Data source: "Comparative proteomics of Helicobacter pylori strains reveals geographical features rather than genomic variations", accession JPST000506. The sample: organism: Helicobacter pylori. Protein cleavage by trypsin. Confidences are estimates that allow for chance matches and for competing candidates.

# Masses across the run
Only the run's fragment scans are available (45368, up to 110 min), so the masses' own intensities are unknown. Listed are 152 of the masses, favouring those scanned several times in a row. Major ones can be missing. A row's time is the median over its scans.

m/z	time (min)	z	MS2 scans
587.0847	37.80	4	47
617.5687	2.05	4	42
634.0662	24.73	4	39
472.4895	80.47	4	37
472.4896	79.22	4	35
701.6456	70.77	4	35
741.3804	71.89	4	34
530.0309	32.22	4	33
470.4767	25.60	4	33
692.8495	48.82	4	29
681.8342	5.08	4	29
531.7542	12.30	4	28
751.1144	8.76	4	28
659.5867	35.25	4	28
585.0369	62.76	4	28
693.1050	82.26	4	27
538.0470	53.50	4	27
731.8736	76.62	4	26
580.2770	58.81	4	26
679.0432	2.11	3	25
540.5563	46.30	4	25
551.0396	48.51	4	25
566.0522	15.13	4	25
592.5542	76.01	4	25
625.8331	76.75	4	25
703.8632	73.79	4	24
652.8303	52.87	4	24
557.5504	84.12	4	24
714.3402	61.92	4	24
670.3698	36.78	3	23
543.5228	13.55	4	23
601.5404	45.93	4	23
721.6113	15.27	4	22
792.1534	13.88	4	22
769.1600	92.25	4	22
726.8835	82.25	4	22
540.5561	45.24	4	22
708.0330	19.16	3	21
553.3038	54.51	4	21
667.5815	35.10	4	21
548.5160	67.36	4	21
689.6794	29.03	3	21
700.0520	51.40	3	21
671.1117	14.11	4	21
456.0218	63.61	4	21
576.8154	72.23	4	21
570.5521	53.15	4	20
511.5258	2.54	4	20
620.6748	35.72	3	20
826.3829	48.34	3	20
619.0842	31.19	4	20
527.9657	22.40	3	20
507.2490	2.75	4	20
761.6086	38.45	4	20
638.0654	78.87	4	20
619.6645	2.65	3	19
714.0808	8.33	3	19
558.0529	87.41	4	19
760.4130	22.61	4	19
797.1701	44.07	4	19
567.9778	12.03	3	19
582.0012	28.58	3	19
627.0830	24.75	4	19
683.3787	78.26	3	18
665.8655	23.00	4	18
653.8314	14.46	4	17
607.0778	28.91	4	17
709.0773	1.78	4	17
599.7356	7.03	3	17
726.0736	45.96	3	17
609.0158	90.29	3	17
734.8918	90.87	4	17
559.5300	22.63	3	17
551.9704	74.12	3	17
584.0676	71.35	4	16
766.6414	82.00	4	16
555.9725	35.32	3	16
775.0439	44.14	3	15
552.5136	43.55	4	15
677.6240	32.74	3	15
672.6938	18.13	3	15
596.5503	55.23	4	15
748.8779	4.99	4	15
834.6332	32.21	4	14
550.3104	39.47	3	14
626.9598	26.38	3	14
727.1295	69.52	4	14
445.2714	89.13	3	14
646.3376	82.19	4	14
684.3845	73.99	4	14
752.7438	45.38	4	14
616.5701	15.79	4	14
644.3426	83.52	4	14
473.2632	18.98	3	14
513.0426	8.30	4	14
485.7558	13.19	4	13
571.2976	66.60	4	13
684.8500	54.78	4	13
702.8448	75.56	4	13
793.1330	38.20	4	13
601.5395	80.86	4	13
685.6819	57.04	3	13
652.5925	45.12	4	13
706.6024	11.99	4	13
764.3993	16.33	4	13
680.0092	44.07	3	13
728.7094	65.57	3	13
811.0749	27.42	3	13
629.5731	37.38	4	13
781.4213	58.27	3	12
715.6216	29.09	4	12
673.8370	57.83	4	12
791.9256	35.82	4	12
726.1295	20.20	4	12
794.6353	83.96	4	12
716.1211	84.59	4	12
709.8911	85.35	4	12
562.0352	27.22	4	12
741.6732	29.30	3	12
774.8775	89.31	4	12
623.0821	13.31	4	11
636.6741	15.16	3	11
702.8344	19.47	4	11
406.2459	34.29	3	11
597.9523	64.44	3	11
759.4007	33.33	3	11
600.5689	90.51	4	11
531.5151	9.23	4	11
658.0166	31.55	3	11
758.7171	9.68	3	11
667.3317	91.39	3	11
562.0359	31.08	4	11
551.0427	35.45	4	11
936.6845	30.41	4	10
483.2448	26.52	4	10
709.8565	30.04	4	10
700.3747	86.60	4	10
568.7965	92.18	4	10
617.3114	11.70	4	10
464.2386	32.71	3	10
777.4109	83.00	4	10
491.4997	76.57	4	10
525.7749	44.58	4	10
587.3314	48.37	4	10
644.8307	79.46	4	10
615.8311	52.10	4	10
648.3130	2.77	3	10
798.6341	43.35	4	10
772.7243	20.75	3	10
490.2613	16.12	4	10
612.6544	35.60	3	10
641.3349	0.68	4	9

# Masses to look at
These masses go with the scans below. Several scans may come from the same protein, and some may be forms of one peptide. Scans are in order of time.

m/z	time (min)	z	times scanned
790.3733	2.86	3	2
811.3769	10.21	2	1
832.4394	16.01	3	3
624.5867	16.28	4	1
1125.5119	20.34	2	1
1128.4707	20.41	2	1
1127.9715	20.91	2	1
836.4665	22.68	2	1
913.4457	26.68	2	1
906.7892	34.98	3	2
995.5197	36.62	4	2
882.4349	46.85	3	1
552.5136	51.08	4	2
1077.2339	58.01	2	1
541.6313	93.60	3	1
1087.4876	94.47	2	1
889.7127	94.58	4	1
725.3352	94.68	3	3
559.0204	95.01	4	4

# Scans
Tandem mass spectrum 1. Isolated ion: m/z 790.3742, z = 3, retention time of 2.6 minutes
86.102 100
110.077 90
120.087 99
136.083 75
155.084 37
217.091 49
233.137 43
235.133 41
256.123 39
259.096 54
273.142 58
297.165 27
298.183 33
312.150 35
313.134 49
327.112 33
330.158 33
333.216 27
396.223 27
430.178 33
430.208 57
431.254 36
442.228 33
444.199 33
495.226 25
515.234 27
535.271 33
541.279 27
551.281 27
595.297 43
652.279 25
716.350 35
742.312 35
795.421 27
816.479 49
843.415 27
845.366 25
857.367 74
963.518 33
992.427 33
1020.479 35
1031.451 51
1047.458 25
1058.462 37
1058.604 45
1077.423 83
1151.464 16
Fragment matches: {"273.142": "a2", "333.216": "y3", "430.178": "b3-H2O", "742.312": "b5", "816.479": "y8", "857.367": "b6", "1058.604": "y10", "1077.423": "b8"}
Interpretation: HYFFFDYGFSEIGLANQSVK
Chance of being right: 90%
Runners-up: -
From: Outer membrane protein (EC574_04840, A0A438ZIQ3)

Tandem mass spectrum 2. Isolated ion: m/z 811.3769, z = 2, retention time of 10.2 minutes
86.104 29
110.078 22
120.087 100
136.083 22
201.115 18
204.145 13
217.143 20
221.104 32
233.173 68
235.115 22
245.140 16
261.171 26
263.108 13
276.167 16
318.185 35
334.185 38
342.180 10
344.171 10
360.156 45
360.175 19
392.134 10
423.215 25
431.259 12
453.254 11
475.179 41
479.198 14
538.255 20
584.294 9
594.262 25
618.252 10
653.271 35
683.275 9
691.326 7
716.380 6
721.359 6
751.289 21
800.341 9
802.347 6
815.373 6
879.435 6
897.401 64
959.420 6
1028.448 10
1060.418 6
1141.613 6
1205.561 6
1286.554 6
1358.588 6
Fragment matches: {"233.173": "a2", "318.185": "b3", "342.180": "int. LMP", "360.156": "int. PFD", "423.215": "y3", "475.179": "int. PFDD", "538.255": "y4", "653.271": "y5", "751.289": "int. PFDDFE", "800.341": "y6", "802.347": "precursor-H2O++", "897.401": "y7", "1028.448": "y8", "1286.554": "y10-H2O"}
Interpretation: FLGYLMPFDDFEK
Chance of being right: 99%
Runners-up: -
From: YigZ family protein (CV728_00210, A0A518YDA8)

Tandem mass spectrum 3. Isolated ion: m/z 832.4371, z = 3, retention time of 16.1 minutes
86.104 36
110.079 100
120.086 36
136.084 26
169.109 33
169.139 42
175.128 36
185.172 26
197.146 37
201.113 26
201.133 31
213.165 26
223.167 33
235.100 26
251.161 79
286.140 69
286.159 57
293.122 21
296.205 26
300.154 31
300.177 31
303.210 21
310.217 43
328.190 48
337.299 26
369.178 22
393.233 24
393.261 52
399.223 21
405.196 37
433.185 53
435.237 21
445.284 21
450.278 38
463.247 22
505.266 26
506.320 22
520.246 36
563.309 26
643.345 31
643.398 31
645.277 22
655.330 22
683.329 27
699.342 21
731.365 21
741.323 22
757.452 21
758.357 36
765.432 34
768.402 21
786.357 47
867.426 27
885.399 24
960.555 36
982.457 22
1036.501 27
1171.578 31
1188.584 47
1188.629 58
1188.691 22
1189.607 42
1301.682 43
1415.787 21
Fragment matches: {"169.139": "a2", "296.205": "b3", "393.233": "y3", "506.320": "y4", "643.345": "y5", "768.402": "b13++", "960.555": "y8", "1171.578": "y10-NH3", "1188.629": "y10", "1189.607": "y20-H2O++", "1301.682": "y11"}
Interpretation: VPVIYEENHLLPMGFIHLAFR
Chance of being right: 90%
Runners-up: -
From: Non-peptidase homolog YmxG (ymxG, O25371)

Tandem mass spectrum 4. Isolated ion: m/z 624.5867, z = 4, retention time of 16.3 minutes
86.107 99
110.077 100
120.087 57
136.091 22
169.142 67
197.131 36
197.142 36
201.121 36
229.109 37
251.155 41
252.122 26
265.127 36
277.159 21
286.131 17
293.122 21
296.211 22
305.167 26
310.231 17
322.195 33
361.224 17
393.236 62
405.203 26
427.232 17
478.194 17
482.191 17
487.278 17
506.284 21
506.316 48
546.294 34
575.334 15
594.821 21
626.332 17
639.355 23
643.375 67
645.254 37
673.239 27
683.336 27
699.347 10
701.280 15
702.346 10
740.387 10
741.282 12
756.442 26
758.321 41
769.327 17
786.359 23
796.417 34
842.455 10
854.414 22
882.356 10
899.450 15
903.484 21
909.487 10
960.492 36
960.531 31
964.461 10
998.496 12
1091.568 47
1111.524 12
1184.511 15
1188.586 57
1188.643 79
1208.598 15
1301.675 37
Same neutral mass as scan 3, in a different charge state and at about the same time. Shared peaks include scan 3's y3, y4, y10 and y11.
Fragment matches: {"197.131": "b2", "305.167": "y2-NH3", "322.195": "y2", "393.236": "y3", "506.316": "y4", "546.294": "y9++", "594.821": "y10++", "626.332": "y5-NH3", "643.375": "y5", "683.336": "int. PMGFIH", "756.442": "y6", "903.484": "y7", "960.531": "y8", "1091.568": "y9", "1188.643": "y10", "1301.675": "y11"}
Interpretation: VPVIYEENHLLPMGFIHLAFR
Chance of being right: 99%
Runners-up: -
From: Non-peptidase homolog YmxG (ymxG, O25371)

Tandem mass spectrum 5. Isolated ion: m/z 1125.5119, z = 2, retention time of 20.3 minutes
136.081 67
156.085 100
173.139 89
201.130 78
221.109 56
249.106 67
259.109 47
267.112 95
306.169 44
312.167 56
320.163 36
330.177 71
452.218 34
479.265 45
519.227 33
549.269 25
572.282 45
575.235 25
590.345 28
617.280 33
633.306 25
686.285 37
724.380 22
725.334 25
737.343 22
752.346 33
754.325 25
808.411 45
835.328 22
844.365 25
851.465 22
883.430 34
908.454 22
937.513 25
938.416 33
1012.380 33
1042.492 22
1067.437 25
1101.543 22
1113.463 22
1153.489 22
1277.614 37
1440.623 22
Fragment matches: {"201.130": "b2", "267.112": "y2-H2O", "312.167": "b3-H2O", "330.177": "b3", "479.265": "int. EIVH", "519.227": "y4", "572.282": "b5", "808.411": "b7", "908.454": "y7", "1277.614": "b11-CH4SO"}
Interpretation: SIEEIVHEM[Oxidation]QEYILSFEH isolated at M+1
Chance of being right: 60%
Runners-up: SIEEIVHEM[Oxidation]Q[Deamidated]EYILSFEH, 20%; another sequence or form, 20%
From: a variant or close relative of Adenylate kinase (adk, P56104), if the peptide is right

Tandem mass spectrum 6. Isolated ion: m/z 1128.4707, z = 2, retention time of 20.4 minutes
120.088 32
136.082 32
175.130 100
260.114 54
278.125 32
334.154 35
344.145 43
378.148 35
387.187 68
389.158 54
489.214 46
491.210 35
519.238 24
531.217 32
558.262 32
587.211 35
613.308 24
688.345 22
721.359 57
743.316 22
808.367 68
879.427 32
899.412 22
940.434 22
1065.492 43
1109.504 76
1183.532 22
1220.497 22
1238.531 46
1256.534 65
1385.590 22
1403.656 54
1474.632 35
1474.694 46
Fragment matches: {"721.359": "y6", "879.427": "y8", "1109.504": "y10", "1403.656": "y12", "1474.694": "y13"}
Interpretation: MEENYDAFFTEASGFLNDR
Chance of being right: 90%
Runners-up: -
From: a variant or close relative of D-lactate dehydrogenase (cytochrome) (C2R92_05145, A0A2T6SR52)

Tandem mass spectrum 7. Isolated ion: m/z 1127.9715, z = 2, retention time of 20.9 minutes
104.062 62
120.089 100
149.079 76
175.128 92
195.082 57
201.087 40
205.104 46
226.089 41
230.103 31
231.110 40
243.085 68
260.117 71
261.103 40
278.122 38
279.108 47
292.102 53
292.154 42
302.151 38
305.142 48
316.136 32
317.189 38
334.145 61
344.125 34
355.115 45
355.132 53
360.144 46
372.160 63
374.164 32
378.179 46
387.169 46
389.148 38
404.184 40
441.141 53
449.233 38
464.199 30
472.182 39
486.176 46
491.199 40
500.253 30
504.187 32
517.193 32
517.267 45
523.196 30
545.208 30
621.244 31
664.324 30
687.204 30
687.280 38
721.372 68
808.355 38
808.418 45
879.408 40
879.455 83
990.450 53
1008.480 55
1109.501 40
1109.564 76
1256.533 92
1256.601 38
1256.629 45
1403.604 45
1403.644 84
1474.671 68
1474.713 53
Fragment matches: {"243.085": "b2-NH3", "334.145": "int. DAF", "387.169": "y3-NH3", "389.148": "b3", "404.184": "y3", "486.176": "b4-NH3", "500.253": "y4-NH3", "517.267": "y4", "664.324": "y5", "721.372": "y6", "808.418": "y7", "879.455": "y8", "990.450": "y9-H2O", "1008.480": "y9", "1109.501": "y10", "1256.601": "y11", "1403.644": "y12", "1474.713": "y13"}
Interpretation: MQENYDAFFTEASGFLNDR
Chance of being right: 99%
Runners-up: -
From: a variant or close relative of D-lactate dehydrogenase (cytochrome) (C2R92_05145, A0A2T6SR52)

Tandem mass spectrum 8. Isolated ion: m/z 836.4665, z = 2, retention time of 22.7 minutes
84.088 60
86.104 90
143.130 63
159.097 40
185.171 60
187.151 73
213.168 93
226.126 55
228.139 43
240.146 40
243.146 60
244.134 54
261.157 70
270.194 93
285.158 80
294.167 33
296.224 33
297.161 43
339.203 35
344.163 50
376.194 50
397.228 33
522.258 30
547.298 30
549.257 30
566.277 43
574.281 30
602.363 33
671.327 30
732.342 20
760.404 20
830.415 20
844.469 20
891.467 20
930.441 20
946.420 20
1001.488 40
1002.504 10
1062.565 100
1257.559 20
Fragment matches: {"185.171": "a2", "213.168": "b2", "243.146": "y2-H2O", "244.134": "y2-NH3", "261.157": "y2", "270.194": "b3", "285.158": "int. GIN", "376.194": "y3", "602.363": "y5", "844.469": "y7", "1062.565": "y9"}
Interpretation: LVGINISMLELLDNK
Chance of being right: 90%
Runners-up: -
From: NAD(P)H-hydrate epimerase (nnrE, A0AAE7DVY4)

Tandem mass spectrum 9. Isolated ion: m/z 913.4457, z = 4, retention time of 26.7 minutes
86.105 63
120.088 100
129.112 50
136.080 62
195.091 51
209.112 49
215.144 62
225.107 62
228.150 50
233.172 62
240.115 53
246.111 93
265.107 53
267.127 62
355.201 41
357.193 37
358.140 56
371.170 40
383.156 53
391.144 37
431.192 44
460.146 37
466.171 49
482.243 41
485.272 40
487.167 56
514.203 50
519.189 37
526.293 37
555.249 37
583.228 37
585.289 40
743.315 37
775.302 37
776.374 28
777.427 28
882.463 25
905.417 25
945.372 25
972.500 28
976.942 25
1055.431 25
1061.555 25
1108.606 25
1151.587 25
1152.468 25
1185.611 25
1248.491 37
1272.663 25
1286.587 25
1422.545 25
Fragment matches: nothing assigned
Interpretation: no peptide assigned

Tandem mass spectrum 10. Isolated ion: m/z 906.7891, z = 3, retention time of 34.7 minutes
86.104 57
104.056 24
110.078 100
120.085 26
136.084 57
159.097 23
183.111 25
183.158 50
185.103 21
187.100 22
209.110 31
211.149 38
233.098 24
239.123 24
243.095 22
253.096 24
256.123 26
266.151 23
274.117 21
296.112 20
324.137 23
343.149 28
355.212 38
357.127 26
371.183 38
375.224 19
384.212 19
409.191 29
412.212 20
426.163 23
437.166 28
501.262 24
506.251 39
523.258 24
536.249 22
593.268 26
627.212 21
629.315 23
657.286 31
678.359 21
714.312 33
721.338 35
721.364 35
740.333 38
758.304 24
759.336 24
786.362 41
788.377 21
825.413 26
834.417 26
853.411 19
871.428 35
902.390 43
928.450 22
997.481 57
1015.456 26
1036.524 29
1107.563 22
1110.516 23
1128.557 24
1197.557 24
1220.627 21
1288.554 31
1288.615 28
Fragment matches: {"120.085": "a1", "536.249": "y4", "657.286": "b6", "740.333": "b7-H2O", "853.411": "b8-H2O", "871.428": "b8", "928.450": "b9", "997.481": "b10-H2O", "1015.456": "b10", "1036.524": "y10", "1107.563": "y11", "1110.516": "b11-H2O", "1128.557": "b11", "1220.627": "y12", "1288.615": "b12"}
Interpretation: FGLSDHTIGSLC[Carbamidomethyl]PILATALGASM[Oxidation]IEK
Chance of being right: 90%
Runners-up: -
From: Pseudaminic acid synthase (BIZ48_00305, A0A1Q9JB36)

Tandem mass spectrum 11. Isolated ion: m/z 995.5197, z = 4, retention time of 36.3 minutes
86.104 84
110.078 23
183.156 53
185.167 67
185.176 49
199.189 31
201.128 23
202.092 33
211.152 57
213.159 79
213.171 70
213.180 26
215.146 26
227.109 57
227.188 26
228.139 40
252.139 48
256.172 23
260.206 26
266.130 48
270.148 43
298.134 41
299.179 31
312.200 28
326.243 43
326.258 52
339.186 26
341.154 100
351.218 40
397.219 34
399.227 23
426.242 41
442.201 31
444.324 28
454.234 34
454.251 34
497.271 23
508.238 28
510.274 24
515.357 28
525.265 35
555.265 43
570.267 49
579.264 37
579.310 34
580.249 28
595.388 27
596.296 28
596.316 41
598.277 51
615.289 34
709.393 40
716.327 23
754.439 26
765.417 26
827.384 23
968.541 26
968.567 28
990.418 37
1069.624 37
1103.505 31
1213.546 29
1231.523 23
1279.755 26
Fragment matches: {"185.167": "a2", "213.159": "b2", "260.206": "y2", "326.243": "b3", "444.324": "y4", "515.357": "y5", "754.439": "b7", "968.567": "y9", "1069.624": "y10", "1279.755": "y12"}
Interpretation: VILINSNPATVMTDPEFSHQTYIQPITPENIAAIIK
Chance of being right: 90%
Runners-up: -
From: Carbamoyl phosphate synthase large chain (carB, A0ABD7CDI0)

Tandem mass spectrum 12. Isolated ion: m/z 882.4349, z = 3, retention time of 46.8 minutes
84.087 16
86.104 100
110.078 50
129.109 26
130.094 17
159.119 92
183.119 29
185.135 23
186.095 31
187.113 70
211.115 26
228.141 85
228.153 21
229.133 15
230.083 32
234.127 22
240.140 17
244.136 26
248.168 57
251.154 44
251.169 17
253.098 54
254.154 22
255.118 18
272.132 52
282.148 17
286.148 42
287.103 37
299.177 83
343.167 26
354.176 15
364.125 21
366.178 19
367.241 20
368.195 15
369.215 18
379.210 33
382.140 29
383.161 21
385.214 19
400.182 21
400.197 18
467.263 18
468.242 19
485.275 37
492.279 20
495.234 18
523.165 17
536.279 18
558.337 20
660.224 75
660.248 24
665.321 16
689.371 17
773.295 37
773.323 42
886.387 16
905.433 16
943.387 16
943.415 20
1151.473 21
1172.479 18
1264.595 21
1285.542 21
Fragment matches: {"159.119": "a2", "187.113": "b2", "248.168": "y2", "379.210": "y3", "467.263": "b5-H2O", "468.242": "b5-NH3", "485.275": "b5", "492.279": "y4", "689.371": "y11++", "1151.473": "y9", "1264.595": "y10"}
Interpretation: SVLNAIDGVINDGIIHDEYDIMTK
Chance of being right: 90%
Runners-up: -
From: Restriction endonuclease (RGC63_06625, A0AAW9KDU4)

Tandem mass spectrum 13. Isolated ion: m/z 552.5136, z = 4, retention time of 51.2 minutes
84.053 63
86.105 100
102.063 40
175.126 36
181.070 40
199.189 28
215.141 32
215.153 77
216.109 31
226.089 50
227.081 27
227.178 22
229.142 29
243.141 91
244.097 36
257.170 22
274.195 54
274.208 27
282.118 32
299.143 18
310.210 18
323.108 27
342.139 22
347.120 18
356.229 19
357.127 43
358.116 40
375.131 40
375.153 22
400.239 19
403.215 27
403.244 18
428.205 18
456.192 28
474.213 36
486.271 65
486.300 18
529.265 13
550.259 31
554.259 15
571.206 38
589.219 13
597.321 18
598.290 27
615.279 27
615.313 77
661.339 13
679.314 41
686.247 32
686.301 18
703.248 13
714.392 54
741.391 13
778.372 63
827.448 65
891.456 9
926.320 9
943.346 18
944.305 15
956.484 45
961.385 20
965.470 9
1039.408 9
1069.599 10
Fragment matches: {"175.126": "y1", "216.109": "a2", "226.089": "b2-H2O", "244.097": "b2", "257.170": "y2-NH3", "274.195": "y2", "356.229": "int. ELL", "357.127": "b3-H2O", "358.116": "b3-NH3", "375.131": "b3", "403.244": "y3", "456.192": "b4-H2O", "474.213": "b4", "486.271": "y4-CH4SO", "550.259": "y4", "571.206": "b5-H2O", "589.219": "b5", "615.313": "y10-NH3++", "679.314": "y5", "686.247": "b6-H2O", "714.392": "y6-CH4SO", "778.372": "y6", "891.456": "y7", "943.346": "b8-H2O", "944.305": "b8-NH3", "961.385": "b8", "1069.599": "y9-CH4SO"}
Interpretation: QDMVDDQELLELVEM[Oxidation]EVR
Chance of being right: 99%
Runners-up: -
From: Elongation factor Tu (tuf, P56003)

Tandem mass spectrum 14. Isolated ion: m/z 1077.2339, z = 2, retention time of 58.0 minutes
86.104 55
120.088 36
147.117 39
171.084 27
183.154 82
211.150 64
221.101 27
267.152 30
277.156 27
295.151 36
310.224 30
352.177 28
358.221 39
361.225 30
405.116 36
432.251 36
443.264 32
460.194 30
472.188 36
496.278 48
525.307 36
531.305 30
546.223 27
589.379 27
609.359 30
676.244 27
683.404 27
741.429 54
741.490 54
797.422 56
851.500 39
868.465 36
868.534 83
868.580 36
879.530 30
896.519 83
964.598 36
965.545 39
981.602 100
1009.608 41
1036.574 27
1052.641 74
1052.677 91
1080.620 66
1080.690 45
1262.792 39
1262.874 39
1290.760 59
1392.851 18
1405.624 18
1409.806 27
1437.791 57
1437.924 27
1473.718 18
Fragment matches: nothing assigned
Interpretation: not identified

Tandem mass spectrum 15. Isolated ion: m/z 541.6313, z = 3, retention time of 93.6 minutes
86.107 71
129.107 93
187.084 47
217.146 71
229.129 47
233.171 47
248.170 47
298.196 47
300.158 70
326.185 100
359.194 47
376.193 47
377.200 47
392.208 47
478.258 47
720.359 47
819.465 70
Fragment matches: {"129.107": "y1-H2O", "217.146": "a2", "248.170": "y2", "300.158": "int. LDA", "359.194": "y3-H2O", "376.193": "int. FLD", "377.200": "y3", "392.208": "b3", "478.258": "y4", "720.359": "y6", "819.465": "y7"}
Interpretation: LMFLDALVEITETK
Chance of being right: 90%
Runners-up: -
From: Acriflavin resistance protein (B0X41_04870, A0AB36KC38)

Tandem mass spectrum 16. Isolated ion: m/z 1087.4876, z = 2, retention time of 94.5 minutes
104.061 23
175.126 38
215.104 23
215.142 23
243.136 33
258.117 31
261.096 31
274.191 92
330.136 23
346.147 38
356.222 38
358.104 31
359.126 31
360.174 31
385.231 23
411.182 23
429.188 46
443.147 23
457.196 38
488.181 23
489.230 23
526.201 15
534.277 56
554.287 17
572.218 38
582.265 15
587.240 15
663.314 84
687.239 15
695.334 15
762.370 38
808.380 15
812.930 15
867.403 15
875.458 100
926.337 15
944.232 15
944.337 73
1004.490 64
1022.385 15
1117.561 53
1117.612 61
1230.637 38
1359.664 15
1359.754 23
Fragment matches: {"175.126": "y1", "215.104": "int. VD", "215.142": "int. EL-CO", "243.136": "int. EL", "261.096": "int. EM", "274.191": "y2", "330.136": "int. VDD", "346.147": "int. DMV", "356.222": "int. ELL", "358.104": "b3", "359.126": "int. DDQ", "385.231": "y3-H2O", "429.188": "a4", "457.196": "b4", "534.277": "y4", "572.218": "b5", "663.314": "y5", "687.239": "b6", "762.370": "y6", "875.458": "y7", "926.337": "b8-H2O", "944.337": "b8", "1004.490": "y8", "1117.612": "y9", "1230.637": "y10", "1359.754": "y11"}
Interpretation: [Gln->pyro-Glu]-QDMVDDQELLELVEMEVR
Chance of being right: 99%
Runners-up: -
From: Elongation factor Tu (tuf, P56003)

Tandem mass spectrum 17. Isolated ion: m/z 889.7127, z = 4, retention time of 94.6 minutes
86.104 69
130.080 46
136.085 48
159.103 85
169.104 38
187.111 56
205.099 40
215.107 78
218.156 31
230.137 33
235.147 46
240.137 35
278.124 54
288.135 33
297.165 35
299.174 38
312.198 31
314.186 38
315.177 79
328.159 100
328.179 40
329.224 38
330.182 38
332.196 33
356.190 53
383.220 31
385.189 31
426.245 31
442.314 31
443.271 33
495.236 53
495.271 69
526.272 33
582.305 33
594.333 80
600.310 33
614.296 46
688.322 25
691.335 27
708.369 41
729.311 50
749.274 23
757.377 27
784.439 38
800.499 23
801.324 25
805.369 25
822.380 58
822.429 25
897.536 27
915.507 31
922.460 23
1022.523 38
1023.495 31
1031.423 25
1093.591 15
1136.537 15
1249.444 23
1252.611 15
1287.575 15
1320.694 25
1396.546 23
Fragment matches: {"218.156": "y2", "299.174": "int. NLA", "314.186": "y3-H2O", "315.177": "y3-NH3", "332.196": "y3", "495.271": "y4", "594.333": "y5", "691.335": "y6-NH3", "708.369": "y6", "805.369": "y7-NH3", "822.429": "y7", "897.536": "b10-H2O", "915.507": "b10", "1022.523": "y9", "1093.591": "y10", "1320.694": "y12"}
Interpretation: LSVGLFGGIALAGTSWLNSEYVNLATVNNVYNAK
Chance of being right: 90%
Runners-up: -
From: Helicobacter outer membrane protein (HPATCC43504_01426, A0AAD1DCL8)

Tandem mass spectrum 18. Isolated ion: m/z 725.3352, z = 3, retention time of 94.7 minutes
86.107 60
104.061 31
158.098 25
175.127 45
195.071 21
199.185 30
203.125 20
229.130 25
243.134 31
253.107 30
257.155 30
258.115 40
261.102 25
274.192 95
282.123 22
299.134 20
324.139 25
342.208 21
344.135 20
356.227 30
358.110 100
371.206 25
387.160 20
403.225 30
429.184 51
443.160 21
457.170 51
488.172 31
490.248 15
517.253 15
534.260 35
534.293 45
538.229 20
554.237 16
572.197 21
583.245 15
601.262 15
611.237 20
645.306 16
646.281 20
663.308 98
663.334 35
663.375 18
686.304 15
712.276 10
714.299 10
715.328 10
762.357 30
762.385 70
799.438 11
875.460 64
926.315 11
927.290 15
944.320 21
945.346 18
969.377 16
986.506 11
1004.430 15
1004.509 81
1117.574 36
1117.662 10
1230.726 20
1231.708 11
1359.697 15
The same neutral mass as scan 16, at another charge and at about the same time. Recurring here: that scan's b3, b8, y2, y5, y6, y7 and y8.
Fragment matches: {"158.098": "y1-NH3", "243.134": "int. EL", "257.155": "y2-NH3", "274.192": "y2", "358.110": "b3", "403.225": "y3", "457.170": "b4", "517.253": "y4-NH3", "534.260": "y4", "572.197": "b5", "645.306": "y5-H2O", "646.281": "y5-NH3", "663.308": "y5", "762.385": "y6", "875.460": "y7", "926.315": "b8-H2O", "927.290": "b8-NH3", "944.320": "b8", "986.506": "y8-H2O", "1004.509": "y8", "1117.574": "y9", "1359.697": "y11"}
Interpretation: [Gln->pyro-Glu]-QDMVDDQELLELVEMEVR
Chance of being right: 99%
Runners-up: -
From: Elongation factor Tu (tuf, P56003)

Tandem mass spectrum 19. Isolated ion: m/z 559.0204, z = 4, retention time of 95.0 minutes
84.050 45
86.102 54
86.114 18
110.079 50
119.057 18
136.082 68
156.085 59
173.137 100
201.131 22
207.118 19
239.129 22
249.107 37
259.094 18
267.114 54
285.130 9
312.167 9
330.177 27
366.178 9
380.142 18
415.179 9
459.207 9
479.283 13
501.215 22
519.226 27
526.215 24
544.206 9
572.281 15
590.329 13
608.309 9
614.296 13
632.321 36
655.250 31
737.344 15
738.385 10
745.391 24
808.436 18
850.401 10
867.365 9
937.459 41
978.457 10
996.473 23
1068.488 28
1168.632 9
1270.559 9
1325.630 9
Fragment matches: {"156.085": "y1", "173.137": "a2", "201.131": "b2", "267.114": "y2-H2O", "285.130": "y2", "312.167": "b3-H2O", "330.177": "b3", "366.178": "int. VHE", "459.207": "b4", "501.215": "y4-H2O", "519.226": "y4", "526.215": "int. HEMQ", "572.281": "b5", "614.296": "y5-H2O", "632.321": "y5", "745.391": "y6", "808.436": "b7", "937.459": "b8", "1068.488": "b9", "1325.630": "b11"}
Interpretation: SIEEIVHEMQEYILSFEH
Chance of being right: 99%
Runners-up: -
From: a variant or close relative of Adenylate kinase (adk, P56104)

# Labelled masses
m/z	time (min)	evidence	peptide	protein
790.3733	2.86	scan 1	HYFFFDYGFSEIGLANQSVK	Outer membrane protein (A0A438ZIQ3)
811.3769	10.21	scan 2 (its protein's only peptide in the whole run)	FLGYLMPFDDFEK	YigZ family protein (A0A518YDA8) (rests on one peptide)
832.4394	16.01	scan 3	VPVIYEENHLLPMGFIHLAFR	ymxG
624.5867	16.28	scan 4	VPVIYEENHLLPMGFIHLAFR	ymxG
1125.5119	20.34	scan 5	SIEEIVHEM[Oxidation]QEYILSFEH isolated at M+1 (uncertain)	a variant or close relative of adk, if the peptide is right
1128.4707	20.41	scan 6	MEENYDAFFTEASGFLNDR	a variant or close relative of D-lactate dehydrogenase (cytochrome) (A0A2T6SR52)
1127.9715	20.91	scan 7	MQENYDAFFTEASGFLNDR	a variant or close relative of D-lactate dehydrogenase (cytochrome) (A0A2T6SR52)
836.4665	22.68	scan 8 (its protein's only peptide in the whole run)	LVGINISMLELLDNK	nnrE (rests on one peptide)
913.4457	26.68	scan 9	unassigned	-
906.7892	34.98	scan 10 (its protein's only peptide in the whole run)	FGLSDHTIGSLC[Carbamidomethyl]PILATALGASM[Oxidation]IEK	Pseudaminic acid synthase (A0A1Q9JB36) (rests on one peptide)
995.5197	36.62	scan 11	VILINSNPATVMTDPEFSHQTYIQPITPENIAAIIK	carB
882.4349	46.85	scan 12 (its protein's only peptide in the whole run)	SVLNAIDGVINDGIIHDEYDIMTK	Restriction endonuclease (A0AAW9KDU4) (rests on one peptide)
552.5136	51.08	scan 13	QDMVDDQELLELVEM[Oxidation]EVR	tuf
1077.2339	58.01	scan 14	unassigned	-
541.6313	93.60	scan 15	LMFLDALVEITETK	Acriflavin resistance protein (A0AB36KC38)
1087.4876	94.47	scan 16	[Gln->pyro-Glu]-QDMVDDQELLELVEMEVR	tuf
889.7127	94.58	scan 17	LSVGLFGGIALAGTSWLNSEYVNLATVNNVYNAK	Helicobacter outer membrane protein (A0AAD1DCL8)
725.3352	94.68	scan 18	[Gln->pyro-Glu]-QDMVDDQELLELVEMEVR	tuf
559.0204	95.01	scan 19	SIEEIVHEMQEYILSFEH	a variant or close relative of adk

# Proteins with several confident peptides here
- Scans 6 and 7: 2 peptides of D-lactate dehydrogenase (cytochrome) (C2R92_05145, A0A2T6SR52) or of its close relatives.